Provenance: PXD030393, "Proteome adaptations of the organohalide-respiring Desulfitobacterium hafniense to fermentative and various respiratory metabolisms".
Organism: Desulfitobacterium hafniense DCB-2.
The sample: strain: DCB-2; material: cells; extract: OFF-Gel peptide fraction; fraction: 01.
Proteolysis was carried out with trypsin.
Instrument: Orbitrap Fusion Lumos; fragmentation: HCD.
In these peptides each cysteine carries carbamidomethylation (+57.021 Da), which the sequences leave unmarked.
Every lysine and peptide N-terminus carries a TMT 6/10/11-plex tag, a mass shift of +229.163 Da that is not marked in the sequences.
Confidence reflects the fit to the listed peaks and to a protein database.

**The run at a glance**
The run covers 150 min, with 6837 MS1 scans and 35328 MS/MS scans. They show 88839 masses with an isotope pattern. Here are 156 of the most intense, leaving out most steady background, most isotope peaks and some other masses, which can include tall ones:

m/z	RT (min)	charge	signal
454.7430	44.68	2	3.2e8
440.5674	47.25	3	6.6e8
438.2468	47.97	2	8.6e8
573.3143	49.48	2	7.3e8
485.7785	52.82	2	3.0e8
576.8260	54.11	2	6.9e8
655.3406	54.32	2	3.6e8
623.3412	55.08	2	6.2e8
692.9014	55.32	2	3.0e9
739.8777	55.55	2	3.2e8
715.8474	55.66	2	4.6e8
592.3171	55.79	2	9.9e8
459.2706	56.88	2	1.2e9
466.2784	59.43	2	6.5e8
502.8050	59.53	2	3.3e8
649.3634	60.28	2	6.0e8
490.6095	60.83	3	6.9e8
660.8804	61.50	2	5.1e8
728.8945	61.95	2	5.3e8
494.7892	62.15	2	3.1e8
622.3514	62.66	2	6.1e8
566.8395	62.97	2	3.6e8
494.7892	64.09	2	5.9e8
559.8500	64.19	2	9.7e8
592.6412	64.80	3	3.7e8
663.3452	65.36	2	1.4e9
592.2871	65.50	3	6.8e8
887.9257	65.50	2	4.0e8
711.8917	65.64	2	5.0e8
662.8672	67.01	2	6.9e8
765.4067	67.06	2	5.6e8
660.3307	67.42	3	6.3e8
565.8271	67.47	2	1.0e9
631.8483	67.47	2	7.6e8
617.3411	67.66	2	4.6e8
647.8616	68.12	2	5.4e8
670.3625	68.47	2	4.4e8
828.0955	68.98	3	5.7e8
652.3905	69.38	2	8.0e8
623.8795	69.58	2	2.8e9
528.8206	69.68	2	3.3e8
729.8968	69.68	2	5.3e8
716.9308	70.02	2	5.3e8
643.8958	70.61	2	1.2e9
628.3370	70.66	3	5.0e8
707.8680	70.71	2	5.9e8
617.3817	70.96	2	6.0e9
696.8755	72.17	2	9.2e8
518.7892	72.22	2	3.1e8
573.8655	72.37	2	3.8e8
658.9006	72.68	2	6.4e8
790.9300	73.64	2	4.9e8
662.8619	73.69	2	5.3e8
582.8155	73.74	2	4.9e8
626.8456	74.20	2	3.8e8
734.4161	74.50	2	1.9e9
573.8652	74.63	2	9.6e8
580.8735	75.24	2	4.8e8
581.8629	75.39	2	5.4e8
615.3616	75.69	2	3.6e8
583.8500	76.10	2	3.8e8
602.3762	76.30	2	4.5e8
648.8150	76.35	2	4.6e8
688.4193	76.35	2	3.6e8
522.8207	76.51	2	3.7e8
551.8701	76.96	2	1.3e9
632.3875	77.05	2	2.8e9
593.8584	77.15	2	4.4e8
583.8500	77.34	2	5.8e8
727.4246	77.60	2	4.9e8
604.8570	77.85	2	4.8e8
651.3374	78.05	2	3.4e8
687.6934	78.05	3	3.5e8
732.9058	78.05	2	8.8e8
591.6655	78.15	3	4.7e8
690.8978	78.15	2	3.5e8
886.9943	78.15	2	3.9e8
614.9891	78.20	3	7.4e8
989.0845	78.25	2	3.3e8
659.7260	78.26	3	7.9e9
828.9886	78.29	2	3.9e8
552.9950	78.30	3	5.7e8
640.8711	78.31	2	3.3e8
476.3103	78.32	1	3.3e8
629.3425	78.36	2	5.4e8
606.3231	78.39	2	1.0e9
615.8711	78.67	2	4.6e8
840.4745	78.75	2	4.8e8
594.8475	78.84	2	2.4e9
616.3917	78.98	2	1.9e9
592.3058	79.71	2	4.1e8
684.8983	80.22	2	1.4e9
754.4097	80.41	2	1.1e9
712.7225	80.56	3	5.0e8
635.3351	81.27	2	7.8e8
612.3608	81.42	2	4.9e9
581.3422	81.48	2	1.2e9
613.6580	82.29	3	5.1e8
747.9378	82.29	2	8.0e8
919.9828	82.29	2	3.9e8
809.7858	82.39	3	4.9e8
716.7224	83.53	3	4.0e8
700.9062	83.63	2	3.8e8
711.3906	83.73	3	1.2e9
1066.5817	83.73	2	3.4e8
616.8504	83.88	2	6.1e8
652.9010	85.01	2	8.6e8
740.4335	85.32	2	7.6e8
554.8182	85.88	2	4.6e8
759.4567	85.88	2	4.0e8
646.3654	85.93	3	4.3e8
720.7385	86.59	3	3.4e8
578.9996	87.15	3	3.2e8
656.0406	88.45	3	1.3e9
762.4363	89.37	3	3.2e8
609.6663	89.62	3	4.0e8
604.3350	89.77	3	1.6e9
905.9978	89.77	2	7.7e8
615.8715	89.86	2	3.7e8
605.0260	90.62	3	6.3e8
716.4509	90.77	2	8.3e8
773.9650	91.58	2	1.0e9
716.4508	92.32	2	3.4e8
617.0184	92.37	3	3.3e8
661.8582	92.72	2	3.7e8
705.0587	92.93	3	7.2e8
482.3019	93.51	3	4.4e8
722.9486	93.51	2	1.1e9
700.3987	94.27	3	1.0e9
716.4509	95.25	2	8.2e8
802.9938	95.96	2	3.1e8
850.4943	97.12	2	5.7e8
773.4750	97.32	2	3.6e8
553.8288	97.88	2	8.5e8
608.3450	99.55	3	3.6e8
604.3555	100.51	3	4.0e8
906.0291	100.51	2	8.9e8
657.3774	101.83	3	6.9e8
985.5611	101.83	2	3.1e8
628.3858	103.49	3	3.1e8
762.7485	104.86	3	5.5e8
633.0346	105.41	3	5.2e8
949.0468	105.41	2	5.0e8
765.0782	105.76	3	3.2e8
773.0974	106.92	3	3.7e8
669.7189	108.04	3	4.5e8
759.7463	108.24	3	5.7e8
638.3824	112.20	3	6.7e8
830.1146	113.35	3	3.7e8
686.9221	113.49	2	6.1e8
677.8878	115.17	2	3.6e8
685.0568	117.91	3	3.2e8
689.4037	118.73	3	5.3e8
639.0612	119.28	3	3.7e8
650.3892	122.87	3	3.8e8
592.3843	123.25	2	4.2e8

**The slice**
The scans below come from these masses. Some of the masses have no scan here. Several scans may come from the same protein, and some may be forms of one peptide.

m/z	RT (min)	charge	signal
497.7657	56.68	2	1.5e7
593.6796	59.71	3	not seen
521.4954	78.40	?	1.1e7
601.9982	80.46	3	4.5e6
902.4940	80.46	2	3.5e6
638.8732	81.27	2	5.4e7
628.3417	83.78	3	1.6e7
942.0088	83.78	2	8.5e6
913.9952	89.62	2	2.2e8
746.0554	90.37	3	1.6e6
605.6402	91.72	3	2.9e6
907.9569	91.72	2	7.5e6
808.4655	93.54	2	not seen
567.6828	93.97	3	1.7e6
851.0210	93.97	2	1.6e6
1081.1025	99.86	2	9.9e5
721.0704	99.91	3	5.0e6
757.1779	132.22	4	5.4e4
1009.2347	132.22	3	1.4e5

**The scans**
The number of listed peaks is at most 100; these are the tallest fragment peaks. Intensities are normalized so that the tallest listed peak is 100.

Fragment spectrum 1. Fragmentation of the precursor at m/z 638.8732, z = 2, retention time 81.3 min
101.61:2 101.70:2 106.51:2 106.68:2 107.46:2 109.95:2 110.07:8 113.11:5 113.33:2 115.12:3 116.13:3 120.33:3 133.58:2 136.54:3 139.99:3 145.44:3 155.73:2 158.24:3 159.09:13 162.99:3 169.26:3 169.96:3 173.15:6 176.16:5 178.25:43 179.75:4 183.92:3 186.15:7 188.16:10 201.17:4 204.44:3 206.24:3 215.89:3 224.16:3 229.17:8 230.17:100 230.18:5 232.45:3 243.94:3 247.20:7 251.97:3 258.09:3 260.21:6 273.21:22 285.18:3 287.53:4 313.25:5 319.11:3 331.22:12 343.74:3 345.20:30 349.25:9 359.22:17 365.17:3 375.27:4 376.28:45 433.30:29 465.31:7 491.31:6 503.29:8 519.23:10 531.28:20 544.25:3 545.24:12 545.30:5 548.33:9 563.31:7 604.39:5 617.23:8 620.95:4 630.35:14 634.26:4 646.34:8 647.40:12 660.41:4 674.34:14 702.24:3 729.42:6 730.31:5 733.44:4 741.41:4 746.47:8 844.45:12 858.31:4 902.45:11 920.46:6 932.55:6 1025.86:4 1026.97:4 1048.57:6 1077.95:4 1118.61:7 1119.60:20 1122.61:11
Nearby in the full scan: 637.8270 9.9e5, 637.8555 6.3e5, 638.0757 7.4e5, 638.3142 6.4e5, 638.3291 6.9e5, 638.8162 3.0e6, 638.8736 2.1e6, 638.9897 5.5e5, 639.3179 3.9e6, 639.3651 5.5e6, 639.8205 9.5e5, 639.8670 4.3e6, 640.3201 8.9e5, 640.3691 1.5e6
Fragment matches:
  159.09 imm. W
  230.17 tag ion
  345.20 b1
  376.28 y1
  433.30 y2
  503.29 a2
  531.28 b2
  548.33 y3
  630.35 b3
  647.40 y4
  729.42 b4
  746.47 y5
  844.45 b5
  932.55 y6
Match: DWVVDGK
Probability correct: 99%
From: Glycoside hydrolase family 18 (Dhaf_4489, B8FWJ2)

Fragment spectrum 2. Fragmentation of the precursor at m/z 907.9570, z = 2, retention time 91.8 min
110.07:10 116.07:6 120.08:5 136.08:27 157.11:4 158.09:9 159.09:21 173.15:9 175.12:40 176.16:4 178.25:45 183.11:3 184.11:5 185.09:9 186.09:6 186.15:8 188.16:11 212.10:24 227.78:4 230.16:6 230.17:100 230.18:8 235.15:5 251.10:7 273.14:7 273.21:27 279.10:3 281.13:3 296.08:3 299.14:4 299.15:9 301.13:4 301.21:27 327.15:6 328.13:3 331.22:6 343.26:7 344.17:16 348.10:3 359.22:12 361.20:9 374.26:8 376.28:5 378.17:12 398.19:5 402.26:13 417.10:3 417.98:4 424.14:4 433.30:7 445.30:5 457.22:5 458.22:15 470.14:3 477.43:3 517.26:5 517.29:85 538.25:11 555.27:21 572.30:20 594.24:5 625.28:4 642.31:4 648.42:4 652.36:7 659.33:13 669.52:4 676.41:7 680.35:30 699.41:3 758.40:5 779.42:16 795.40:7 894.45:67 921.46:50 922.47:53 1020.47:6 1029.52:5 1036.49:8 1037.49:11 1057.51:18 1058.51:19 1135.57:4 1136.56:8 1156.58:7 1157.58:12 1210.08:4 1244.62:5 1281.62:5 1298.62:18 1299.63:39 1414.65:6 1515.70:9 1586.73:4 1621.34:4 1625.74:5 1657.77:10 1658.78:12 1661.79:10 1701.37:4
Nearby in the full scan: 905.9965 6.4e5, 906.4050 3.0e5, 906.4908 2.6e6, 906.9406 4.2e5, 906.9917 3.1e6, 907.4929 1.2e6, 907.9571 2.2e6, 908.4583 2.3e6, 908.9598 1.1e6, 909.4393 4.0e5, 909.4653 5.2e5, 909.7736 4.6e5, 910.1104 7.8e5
Fragment matches:
  136.08 imm. Y
  157.11 y1-18
  158.09 y1-17
  159.09 imm. W
  175.12 y1
  184.11 int. PN-28
  185.09 int. SP
  212.10 int. PN
  230.17 tag ion
  251.10 int. DY-28
  273.14 int. NW-28
  273.21 a1
  279.10 int. DY
  281.13 int. SPN-18
  299.14 int. SPN
  301.13 int. NW
  301.21 b1
  344.17 y2-17
  361.20 y2
  374.26 a2
  378.17 int. DYV
  398.19 int. PNW
  402.26 b2
  458.22 y3-17
  517.29 b3
  555.27 y4-17
  572.30 y4
  642.31 y5-17
  652.36 a4
  659.33 y5
  680.35 b4
  758.40 y6
  779.42 b5
  894.45 b6
  921.46 y7
  922.47 y7 iso1
  1029.52 a7
  1036.49 y8
  1057.51 b7
  1058.51 b7 iso1
  1135.57 y9
  1156.58 b8
  1298.62 y10
Match: ATDYVDYVSPNWR
Probability correct: 99%
From: Glycoside hydrolase family 18 (Dhaf_4489, B8FWJ2)

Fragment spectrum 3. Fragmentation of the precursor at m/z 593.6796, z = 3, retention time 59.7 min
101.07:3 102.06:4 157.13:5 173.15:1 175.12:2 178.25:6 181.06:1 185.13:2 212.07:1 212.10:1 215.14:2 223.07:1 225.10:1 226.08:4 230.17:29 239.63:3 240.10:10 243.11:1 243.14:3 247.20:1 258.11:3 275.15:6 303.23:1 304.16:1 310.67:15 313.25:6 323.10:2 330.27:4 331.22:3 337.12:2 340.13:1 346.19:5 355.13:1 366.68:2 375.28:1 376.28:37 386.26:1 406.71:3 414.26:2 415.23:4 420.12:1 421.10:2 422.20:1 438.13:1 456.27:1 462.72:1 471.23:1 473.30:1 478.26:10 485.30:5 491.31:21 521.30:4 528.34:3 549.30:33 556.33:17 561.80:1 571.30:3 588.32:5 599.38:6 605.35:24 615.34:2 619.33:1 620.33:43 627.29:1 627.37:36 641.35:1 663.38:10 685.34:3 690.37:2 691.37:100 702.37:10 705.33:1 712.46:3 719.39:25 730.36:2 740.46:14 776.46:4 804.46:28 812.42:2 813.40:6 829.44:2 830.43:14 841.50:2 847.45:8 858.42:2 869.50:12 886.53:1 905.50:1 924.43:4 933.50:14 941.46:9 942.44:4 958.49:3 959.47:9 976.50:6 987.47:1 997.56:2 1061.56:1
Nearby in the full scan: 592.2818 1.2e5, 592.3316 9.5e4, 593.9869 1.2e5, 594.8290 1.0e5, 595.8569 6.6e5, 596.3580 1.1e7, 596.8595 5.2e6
Fragment matches: no assignments
Match: no peptide assigned

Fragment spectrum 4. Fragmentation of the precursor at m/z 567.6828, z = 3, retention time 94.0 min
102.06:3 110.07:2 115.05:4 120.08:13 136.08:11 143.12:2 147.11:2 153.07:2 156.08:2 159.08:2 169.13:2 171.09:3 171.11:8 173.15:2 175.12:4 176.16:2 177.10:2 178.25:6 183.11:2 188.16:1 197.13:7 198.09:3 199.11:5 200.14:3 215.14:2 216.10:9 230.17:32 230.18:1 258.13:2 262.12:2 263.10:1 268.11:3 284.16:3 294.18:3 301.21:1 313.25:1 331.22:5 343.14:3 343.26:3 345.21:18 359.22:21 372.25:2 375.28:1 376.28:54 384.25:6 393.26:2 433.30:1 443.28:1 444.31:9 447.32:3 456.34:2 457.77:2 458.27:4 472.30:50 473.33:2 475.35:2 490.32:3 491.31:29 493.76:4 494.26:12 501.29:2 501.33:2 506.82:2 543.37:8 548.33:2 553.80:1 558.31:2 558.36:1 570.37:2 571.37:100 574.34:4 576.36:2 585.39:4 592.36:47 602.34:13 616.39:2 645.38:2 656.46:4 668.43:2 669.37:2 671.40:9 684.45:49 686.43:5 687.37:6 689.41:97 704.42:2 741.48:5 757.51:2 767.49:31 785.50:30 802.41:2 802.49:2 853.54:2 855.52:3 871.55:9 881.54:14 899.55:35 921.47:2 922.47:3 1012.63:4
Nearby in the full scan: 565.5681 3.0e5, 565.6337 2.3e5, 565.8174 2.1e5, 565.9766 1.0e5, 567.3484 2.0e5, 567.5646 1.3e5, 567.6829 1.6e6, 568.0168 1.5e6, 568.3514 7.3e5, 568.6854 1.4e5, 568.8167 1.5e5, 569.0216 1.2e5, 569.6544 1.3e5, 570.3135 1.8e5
Fragment matches:
  102.06 imm. E
  171.11 int. PT-28
  197.13 int. IT-18
  198.09 int. TN-18
  199.11 int. PT
  215.14 int. IT
  216.10 int. TN
  230.17 tag ion
  331.22 a1
  345.21 y4(2+)
  359.22 b1
  376.28 y1
  444.31 a2
  472.30 b2
  491.31 y2
  543.37 a3
  571.37 b3
  574.34 y3-18
  592.36 y3
  656.46 a4
  671.40 y4-18
  684.45 b4
  689.41 y4
  757.51 a5
  767.49 b5-18
  785.50 b5
  802.49 y5
  871.55 a6
  881.54 b6-18
  899.55 b6
  1012.63 b7
Match: EIVITNLPTDK
Probability correct: 99%
From: site-specific DNA-methyltransferase (adenine-specific) (Dhaf_0632, B8FV52)

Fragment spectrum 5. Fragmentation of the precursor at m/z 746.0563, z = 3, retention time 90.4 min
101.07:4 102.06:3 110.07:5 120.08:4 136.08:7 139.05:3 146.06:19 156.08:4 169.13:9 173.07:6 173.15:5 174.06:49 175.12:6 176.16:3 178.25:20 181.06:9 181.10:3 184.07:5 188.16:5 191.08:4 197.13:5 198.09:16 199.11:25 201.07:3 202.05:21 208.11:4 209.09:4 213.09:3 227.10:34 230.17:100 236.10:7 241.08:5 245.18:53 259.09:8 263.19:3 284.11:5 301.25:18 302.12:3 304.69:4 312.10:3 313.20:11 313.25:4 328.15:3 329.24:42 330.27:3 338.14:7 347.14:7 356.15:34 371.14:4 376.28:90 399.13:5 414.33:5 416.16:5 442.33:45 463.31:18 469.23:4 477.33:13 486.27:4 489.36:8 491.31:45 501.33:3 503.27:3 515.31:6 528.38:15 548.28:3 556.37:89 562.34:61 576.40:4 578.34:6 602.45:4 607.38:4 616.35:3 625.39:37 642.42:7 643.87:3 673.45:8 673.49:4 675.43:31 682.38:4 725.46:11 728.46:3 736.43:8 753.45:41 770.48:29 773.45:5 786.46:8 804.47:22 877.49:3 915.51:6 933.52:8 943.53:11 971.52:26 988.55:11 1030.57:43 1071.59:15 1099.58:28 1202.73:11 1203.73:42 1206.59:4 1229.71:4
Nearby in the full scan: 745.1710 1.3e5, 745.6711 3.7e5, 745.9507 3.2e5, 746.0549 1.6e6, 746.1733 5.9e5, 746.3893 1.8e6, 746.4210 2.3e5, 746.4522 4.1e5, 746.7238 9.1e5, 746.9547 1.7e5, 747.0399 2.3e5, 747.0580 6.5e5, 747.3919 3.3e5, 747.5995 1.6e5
Fragment matches: no assignments
Match: unassigned

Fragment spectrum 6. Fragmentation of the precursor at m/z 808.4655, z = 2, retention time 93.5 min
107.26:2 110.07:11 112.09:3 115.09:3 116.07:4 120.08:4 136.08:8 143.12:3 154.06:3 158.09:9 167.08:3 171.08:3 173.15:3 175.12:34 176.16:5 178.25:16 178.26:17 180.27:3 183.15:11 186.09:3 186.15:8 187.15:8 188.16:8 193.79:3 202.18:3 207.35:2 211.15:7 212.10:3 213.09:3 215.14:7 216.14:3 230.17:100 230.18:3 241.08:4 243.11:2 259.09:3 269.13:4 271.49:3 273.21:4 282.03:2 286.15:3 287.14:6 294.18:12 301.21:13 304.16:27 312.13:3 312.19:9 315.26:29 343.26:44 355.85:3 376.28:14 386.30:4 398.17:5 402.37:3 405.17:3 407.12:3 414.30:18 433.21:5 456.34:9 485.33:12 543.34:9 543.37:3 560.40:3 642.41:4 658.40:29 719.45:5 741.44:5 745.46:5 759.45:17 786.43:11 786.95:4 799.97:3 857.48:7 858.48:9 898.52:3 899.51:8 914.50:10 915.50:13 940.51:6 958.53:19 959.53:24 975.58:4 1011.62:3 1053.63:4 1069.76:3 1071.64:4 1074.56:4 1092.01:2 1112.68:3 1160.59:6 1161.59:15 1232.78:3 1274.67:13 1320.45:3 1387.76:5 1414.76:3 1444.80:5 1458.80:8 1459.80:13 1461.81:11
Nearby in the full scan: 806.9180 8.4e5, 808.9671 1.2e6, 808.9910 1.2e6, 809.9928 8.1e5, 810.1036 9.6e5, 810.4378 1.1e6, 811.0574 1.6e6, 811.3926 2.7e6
Fragment matches:
  112.09 imm. R-17
  158.09 y1-17
  175.12 y1
  230.17 tag ion
  286.15 y2-18
  287.14 y2-17
  294.18 int. TPI-18
  304.16 y2
  312.19 int. TPI
  315.26 a1
  343.26 b1
  433.21 y3
  456.34 b2
  543.37 b3
  658.40 b4
  741.44 b5-18
  759.45 b5
  857.48 y7
  958.53 y8
  1160.59 y10
Match: LISDTPITIEER
Probability correct: 99%
From: site-specific DNA-methyltransferase (adenine-specific) (Dhaf_0632, B8FV52)

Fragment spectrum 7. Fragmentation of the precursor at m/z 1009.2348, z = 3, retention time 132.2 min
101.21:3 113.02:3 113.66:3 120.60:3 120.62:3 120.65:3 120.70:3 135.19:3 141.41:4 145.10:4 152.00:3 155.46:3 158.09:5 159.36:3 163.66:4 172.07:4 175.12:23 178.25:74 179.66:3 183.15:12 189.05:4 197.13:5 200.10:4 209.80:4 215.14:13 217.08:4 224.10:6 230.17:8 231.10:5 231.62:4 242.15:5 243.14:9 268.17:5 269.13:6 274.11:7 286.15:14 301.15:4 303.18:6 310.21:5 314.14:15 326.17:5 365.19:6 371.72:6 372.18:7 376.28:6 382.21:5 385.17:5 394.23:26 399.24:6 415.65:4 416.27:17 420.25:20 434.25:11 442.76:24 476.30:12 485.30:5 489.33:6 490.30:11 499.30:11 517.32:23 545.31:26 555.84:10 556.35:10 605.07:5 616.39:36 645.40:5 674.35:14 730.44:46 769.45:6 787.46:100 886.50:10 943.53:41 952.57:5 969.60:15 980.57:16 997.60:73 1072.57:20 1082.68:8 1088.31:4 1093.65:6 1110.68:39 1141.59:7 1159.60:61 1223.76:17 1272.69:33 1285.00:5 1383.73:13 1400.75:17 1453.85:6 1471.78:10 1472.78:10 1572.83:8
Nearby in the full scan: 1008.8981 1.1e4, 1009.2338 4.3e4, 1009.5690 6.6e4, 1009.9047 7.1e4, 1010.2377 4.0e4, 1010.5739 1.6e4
Fragment matches:
  158.09 y1-17
  172.07 int. NG
  175.12 y1
  197.13 int. LT-18
  200.10 int. AQ
  215.14 int. LT
  217.08 int. SE
  230.17 tag ion
  231.10 int. TE
  242.15 int. QL
  243.14 int. LE
  268.17 int. GPL
  269.13 int. NGP
  274.11 int. SEG
  286.15 y2-17
  301.15 int. TAQ
  303.18 y2
  372.18 int. LEE
  382.21 int. NGPL
  399.24 y3-17
  416.27 y3
  489.33 a3
  517.32 b3
  545.31 y4
  616.39 b4
  674.35 y5
  730.44 b5
  769.45 b6-18
  787.46 b6
  886.50 y7
  943.53 y8
  969.60 a8
  980.57 b8-17
  997.60 b8
  1072.57 y9
  1082.68 a9
  1093.65 b9-17
  1110.68 b9
  1141.59 y10-18
  1159.60 y10
  1223.76 b10
  1272.69 y11
  1383.73 y12-17
  1400.75 y12
  1453.85 b12
  1471.78 y13
  1472.78 y13 iso1
  1572.83 y14
Match: SSLVNGPLLLTETAQLSEGVLEEIQR
Probability correct: 99%
From: Glycoside hydrolase family 18 (Dhaf_4489, B8FWJ2)

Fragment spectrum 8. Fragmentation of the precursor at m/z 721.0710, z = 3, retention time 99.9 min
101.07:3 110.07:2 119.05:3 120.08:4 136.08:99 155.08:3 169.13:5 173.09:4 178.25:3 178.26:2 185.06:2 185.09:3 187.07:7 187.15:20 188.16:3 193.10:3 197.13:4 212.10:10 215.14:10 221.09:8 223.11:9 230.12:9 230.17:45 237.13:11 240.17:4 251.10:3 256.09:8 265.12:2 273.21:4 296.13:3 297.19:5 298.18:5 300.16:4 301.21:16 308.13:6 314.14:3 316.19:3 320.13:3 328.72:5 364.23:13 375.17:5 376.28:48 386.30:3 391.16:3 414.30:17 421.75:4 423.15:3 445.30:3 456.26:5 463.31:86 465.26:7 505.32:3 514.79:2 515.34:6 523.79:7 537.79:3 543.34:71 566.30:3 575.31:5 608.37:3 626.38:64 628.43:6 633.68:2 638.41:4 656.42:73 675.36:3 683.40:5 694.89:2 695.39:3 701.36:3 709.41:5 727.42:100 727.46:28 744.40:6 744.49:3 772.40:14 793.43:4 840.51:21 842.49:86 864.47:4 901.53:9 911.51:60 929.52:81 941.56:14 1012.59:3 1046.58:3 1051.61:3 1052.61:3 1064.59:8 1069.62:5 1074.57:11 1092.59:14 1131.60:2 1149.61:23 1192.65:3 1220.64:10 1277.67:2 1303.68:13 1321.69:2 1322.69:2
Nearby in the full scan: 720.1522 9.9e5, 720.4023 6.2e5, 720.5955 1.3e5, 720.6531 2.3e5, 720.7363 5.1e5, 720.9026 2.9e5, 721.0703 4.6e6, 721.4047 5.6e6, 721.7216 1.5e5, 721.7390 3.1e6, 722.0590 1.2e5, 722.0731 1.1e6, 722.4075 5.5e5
Fragment matches:
  136.08 imm. Y
  155.08 int. AT-18
  173.09 int. AT
  187.07 int. AD
  187.15 int. TI-28
  193.10 int. YG-28
  197.13 int. TI-18
  212.10 int. GAT-18
  215.14 int. TI
  221.09 int. YG
  223.11 int. SY-28
  230.12 int. GAT
  230.17 tag ion
  237.13 int. TY-28
  251.10 int. SY
  265.12 int. TY
  273.21 a1
  298.18 int. TIT-18
  300.16 int. LAD
  301.21 b1
  308.13 int. SYG
  316.19 int. TIT
  376.28 y1
  386.30 a2
  414.30 b2
  423.15 int. DSYG
  445.30 y2-18
  463.31 y2
  515.34 a3
  543.34 b3
  608.37 y3-18
  626.38 y3
  628.43 a4
  638.41 b4-18
  656.42 b4
  709.41 y4-18
  727.42 y4
  727.46 b5
  840.51 y5
  842.49 b6
  901.53 a7
  911.51 b7-18
  929.52 b7
  941.56 y6
  1012.59 y7
  1051.61 y8-18
  1052.61 y8-18 iso1
  1064.59 a8
  1069.62 y8
  1074.57 b8-18
  1092.59 b8
  1131.60 b9-18
  1149.61 b9
  1192.65 a10
  1220.64 b10
  1303.68 b11-18
  1321.69 b11
  1322.69 b11 iso1
Match: ALELADSYGATITYSK
Probability correct: 99%
From: Glycoside hydrolase family 18 (Dhaf_4489, B8FWJ2)

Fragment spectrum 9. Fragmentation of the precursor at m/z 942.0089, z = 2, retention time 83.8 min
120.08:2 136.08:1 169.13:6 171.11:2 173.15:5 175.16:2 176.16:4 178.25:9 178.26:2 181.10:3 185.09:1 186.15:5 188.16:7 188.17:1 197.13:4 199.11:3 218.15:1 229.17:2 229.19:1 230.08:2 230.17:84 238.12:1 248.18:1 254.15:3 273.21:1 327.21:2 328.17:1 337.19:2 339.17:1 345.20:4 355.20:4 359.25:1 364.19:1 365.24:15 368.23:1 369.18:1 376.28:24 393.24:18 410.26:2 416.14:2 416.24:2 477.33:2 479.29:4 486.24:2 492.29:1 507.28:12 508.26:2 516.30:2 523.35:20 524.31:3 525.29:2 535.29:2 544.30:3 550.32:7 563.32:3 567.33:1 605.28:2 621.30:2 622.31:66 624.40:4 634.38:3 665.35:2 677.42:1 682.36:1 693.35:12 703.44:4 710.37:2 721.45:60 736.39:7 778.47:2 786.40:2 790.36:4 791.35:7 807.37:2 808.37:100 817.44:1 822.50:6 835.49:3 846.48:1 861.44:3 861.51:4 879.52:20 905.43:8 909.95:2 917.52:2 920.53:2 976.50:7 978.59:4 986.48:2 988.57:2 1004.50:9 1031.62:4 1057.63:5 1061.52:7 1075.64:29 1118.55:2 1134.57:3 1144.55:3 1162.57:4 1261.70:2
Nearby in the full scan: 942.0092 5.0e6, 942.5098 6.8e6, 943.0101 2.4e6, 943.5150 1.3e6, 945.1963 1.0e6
Fragment matches:
  120.08 imm. F
  136.08 imm. Y
  169.13 int. PV-28
  171.11 int. TP-28
  181.10 int. TP-18
  197.13 int. PV
  199.11 int. TP
  230.08 int. ND
  230.17 tag ion
  254.15 int. PVG
  355.20 int. PVGT
  359.25 y1-17
  365.24 a1
  369.18 int. DPVG
  376.28 y1
  393.24 b1
  416.14 int. NDAD
  479.29 a2
  507.28 b2
  523.35 y2
  605.28 b3-17
  622.31 b3
  624.40 y3
  665.35 a4
  693.35 b4
  703.44 y4-18
  721.45 y4
  790.36 b5-18
  791.35 b5-17
  808.37 b5
  822.50 y5
  861.51 y6-18
  879.52 y6
  905.43 b6
  976.50 a7
  978.59 y7
  986.48 b7-18
  1004.50 b7
  1057.63 y8-18
  1061.52 b8
  1075.64 y8
  1134.57 a9
  1144.55 b9-18
  1162.57 b9
  1261.70 y10
Match: YNDADPVGTPTFK
Probability correct: 99%
From: Glycoside hydrolase family 18 (Dhaf_4489, B8FWJ2)

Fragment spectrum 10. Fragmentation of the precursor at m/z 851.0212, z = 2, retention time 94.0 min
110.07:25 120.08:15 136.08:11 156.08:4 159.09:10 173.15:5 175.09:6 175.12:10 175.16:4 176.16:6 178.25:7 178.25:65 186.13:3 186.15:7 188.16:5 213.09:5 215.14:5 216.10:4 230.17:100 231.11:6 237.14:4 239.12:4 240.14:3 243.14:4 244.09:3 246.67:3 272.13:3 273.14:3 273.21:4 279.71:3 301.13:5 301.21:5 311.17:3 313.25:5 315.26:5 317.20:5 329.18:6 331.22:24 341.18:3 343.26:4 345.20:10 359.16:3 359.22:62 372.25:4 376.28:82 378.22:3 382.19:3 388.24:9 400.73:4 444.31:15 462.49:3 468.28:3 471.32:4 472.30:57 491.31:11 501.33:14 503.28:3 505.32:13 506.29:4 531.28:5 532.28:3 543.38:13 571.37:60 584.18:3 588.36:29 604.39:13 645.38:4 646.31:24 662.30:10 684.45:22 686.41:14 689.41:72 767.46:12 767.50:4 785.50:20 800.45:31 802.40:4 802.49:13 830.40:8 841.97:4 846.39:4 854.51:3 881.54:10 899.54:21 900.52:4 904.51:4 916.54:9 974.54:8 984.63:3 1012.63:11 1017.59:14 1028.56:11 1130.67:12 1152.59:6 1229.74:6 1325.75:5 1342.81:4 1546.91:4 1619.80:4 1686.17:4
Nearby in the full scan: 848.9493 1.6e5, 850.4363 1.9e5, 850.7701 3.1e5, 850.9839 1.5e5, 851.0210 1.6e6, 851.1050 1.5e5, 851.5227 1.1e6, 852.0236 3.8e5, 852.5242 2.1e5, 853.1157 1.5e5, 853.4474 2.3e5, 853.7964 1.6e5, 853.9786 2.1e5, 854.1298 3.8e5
The same neutral mass as scan 4, at another charge and at about the same time. The peaks in common include that scan's b4, b5, b6, b7, y1, y2, y4 and y5.
Fragment matches:
  215.14 int. IT
  216.10 int. TN
  230.17 tag ion
  311.17 int. ITN-18
  329.18 int. ITN
  331.22 a1
  359.22 b1
  376.28 y1
  444.31 a2
  472.30 b2
  491.31 y2
  543.38 a3
  571.37 b3
  684.45 b4
  689.41 y4
  767.50 b5-18
  785.50 b5
  802.49 y5
  881.54 b6-18
  899.54 b6
  916.54 y6
  984.63 a7
  1012.63 b7
  1017.59 y7
  1130.67 y8
  1229.74 y9
  1325.75 b10
  1342.81 y10
Match: EIVITNLPTDK
Probability correct: 99%
From: site-specific DNA-methyltransferase (adenine-specific) (Dhaf_0632, B8FV52)

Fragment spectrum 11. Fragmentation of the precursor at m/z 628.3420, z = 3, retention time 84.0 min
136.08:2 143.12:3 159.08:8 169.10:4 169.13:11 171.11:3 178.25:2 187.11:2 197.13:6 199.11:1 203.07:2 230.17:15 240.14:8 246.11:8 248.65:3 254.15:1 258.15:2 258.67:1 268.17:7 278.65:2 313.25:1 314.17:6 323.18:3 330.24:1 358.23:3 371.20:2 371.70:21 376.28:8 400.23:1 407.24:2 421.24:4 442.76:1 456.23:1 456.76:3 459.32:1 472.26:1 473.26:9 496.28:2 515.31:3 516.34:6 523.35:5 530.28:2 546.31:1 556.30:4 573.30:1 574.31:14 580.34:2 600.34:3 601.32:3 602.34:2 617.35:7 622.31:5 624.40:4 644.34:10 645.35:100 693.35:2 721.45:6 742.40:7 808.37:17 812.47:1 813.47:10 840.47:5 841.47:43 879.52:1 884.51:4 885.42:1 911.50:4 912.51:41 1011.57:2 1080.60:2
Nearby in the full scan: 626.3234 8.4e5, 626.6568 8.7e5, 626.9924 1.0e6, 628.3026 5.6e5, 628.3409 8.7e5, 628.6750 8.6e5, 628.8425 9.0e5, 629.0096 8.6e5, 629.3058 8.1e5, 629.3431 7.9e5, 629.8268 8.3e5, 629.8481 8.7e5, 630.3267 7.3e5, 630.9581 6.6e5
Same neutral mass as scan 9, at another charge and at about the same time. The peaks in common include that scan's b3, b4, b5, y1, y2, y3, y4 and y6.
Fragment matches:
  136.08 imm. Y
  230.17 tag ion
  376.28 y1
  421.24 y10(3+)
  523.35 y2
  622.31 b3
  624.40 y3
  693.35 b4
  721.45 y4
  808.37 b5
  879.52 y6
Match: YNDADPVGTPTFK
Probability correct: 90%
From: Glycoside hydrolase family 18 (Dhaf_4489, B8FWJ2)

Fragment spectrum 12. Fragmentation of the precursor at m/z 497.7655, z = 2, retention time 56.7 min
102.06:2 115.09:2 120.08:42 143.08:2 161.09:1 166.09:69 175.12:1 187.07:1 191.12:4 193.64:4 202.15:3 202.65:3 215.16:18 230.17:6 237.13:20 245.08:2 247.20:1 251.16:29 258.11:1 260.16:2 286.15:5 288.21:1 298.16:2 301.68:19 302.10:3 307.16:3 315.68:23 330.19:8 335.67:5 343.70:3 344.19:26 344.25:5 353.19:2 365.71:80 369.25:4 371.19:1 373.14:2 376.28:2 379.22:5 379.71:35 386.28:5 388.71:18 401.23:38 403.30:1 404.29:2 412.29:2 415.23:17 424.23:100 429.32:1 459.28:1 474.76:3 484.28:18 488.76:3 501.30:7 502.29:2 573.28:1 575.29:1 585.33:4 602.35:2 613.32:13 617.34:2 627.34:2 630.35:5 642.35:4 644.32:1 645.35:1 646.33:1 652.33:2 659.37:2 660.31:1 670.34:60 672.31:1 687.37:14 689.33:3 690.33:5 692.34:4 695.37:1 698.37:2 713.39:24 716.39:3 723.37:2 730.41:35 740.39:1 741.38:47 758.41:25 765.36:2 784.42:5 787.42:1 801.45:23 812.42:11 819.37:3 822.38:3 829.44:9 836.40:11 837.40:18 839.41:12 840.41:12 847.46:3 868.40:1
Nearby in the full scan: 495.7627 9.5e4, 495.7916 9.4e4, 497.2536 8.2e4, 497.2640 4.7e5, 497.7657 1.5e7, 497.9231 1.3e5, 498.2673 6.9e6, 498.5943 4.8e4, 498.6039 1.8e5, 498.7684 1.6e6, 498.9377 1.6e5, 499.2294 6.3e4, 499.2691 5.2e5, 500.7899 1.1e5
Fragment matches:
  102.06 imm. E
  115.09 int. AA-28
  120.08 imm. F
  143.08 int. AA
  166.09 y1
  187.07 int. EG
  230.17 tag ion
  237.13 y2
  245.08 int. DE
  258.11 int. EGA
  302.10 int. DEG
  335.67 b4-17(2+)
  344.19 b4(2+)
  371.19 b5-17(2+)
  373.14 int. DEGA
  379.71 b5(2+)
  386.28 b1
  415.23 b6(2+)
  484.28 b2-17
  488.76 prec-18(2+)
  501.30 b2
  602.35 a3
  613.32 b3-17
  630.35 b3
  659.37 a4
  670.34 b4-17
  687.37 b4
  730.41 a5
  740.39 b5-18
  741.38 b5-17
  758.41 b5
  801.45 a6
  812.42 b6-17
  829.44 b6
Match: RDEGAAF
Probability correct: 98%
From: Glycoside hydrolase family 18 (Dhaf_4489, B8FWJ2)

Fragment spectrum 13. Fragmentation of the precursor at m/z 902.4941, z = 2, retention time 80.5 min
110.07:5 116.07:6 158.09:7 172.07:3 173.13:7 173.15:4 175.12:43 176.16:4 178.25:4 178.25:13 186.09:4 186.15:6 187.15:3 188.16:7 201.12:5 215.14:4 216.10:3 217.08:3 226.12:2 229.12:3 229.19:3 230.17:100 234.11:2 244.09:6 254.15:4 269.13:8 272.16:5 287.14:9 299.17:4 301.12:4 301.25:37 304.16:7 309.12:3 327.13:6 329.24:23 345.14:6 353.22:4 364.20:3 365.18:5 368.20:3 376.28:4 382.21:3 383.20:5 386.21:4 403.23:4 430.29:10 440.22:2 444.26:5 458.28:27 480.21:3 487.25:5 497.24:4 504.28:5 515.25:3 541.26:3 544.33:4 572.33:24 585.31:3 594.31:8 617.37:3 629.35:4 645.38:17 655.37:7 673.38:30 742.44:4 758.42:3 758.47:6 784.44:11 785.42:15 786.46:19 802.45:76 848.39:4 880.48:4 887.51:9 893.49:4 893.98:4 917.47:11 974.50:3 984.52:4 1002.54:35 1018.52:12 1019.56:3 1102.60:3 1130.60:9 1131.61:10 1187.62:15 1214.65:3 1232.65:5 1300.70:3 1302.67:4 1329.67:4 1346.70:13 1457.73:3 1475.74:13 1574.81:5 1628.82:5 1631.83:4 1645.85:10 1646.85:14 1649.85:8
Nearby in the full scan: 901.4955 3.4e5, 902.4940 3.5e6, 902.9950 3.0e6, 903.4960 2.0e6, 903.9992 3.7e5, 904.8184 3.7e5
Fragment matches:
  158.09 y1-17
  173.13 int. TV-28
  175.12 y1
  186.09 int. QG
  187.15 int. TL-28
  201.12 int. TV
  215.14 int. TL
  216.10 int. NT
  217.08 int. TD
  229.12 int. VE
  230.17 tag ion
  244.09 int. EN
  254.15 int. GLT-18
  272.16 int. GLT
  287.14 y2-17
  299.17 int. QGL
  301.12 int. DQG
  301.25 a1
  304.16 y2
  327.13 int. ENT-18
  329.24 b1
  345.14 int. ENT
  386.21 y3-17
  403.23 y3
  430.29 a2
  458.28 b2
  487.25 y4-17
  504.28 y4
  544.33 a3
  572.33 b3
  617.37 y5
  645.38 a4
  655.37 b4-18
  673.38 b4
  758.47 a5
  784.44 y7-18
  785.42 y7-17
  786.46 b5
  802.45 y7
  887.51 b6
  893.49 prec-18(2+)
  893.98 prec-17(2+)
  917.47 y8
  984.52 b7-18
  1002.54 b7
  1018.52 y9
  1102.60 a8
  1130.60 b8
  1131.61 y10
  1187.62 b9
  1214.65 y11-18
  1232.65 y11
  1300.70 b10
  1329.67 y12-17
  1346.70 y12
  1457.73 y13-18
  1475.74 y13
Match: VENTLTDQGLTVER
Probability correct: 99%
From: Glycoside hydrolase family 18 (Dhaf_4489, B8FWJ2)

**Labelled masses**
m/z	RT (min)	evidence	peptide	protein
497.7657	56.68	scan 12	RDEGAAF	Glycoside hydrolase family 18 (B8FWJ2)
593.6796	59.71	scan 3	unlabelled	-
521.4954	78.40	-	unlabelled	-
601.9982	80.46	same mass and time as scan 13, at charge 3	VENTLTDQGLTVER	Glycoside hydrolase family 18 (B8FWJ2)
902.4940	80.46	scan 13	VENTLTDQGLTVER	Glycoside hydrolase family 18 (B8FWJ2)
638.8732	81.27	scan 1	DWVVDGK	Glycoside hydrolase family 18 (B8FWJ2)
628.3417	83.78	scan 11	YNDADPVGTPTFK	Glycoside hydrolase family 18 (B8FWJ2)
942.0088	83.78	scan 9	YNDADPVGTPTFK	Glycoside hydrolase family 18 (B8FWJ2)
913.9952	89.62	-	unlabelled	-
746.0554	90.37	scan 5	unlabelled	-
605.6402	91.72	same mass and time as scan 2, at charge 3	ATDYVDYVSPNWR	Glycoside hydrolase family 18 (B8FWJ2)
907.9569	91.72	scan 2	ATDYVDYVSPNWR	Glycoside hydrolase family 18 (B8FWJ2)
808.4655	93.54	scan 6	LISDTPITIEER	site-specific DNA-methyltransferase (adenine-specific) (B8FV52)
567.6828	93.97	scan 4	EIVITNLPTDK	site-specific DNA-methyltransferase (adenine-specific) (B8FV52)
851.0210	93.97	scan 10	EIVITNLPTDK	site-specific DNA-methyltransferase (adenine-specific) (B8FV52)
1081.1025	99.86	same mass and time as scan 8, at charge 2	ALELADSYGATITYSK	Glycoside hydrolase family 18 (B8FWJ2)
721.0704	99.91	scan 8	ALELADSYGATITYSK	Glycoside hydrolase family 18 (B8FWJ2)
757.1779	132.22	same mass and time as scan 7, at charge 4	SSLVNGPLLLTETAQLSEGVLEEIQR	Glycoside hydrolase family 18 (B8FWJ2)
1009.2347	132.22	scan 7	SSLVNGPLLLTETAQLSEGVLEEIQR	Glycoside hydrolase family 18 (B8FWJ2)

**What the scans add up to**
- Scans 1, 2, 7, 8, 9, 11, 12 and 13: 7 peptides of Glycoside hydrolase family 18 (Dhaf_4489, B8FWJ2). These scans cover residues 87-112, 131-144, 312-318, 369-381, 577-583 and 601-629 of its 688 residues.
- Scans 4, 6 and 10: 2 peptides of site-specific DNA-methyltransferase (adenine-specific) (Dhaf_0632, B8FV52). These scans cover residues 84-95 and 267-277 of its 281 residues.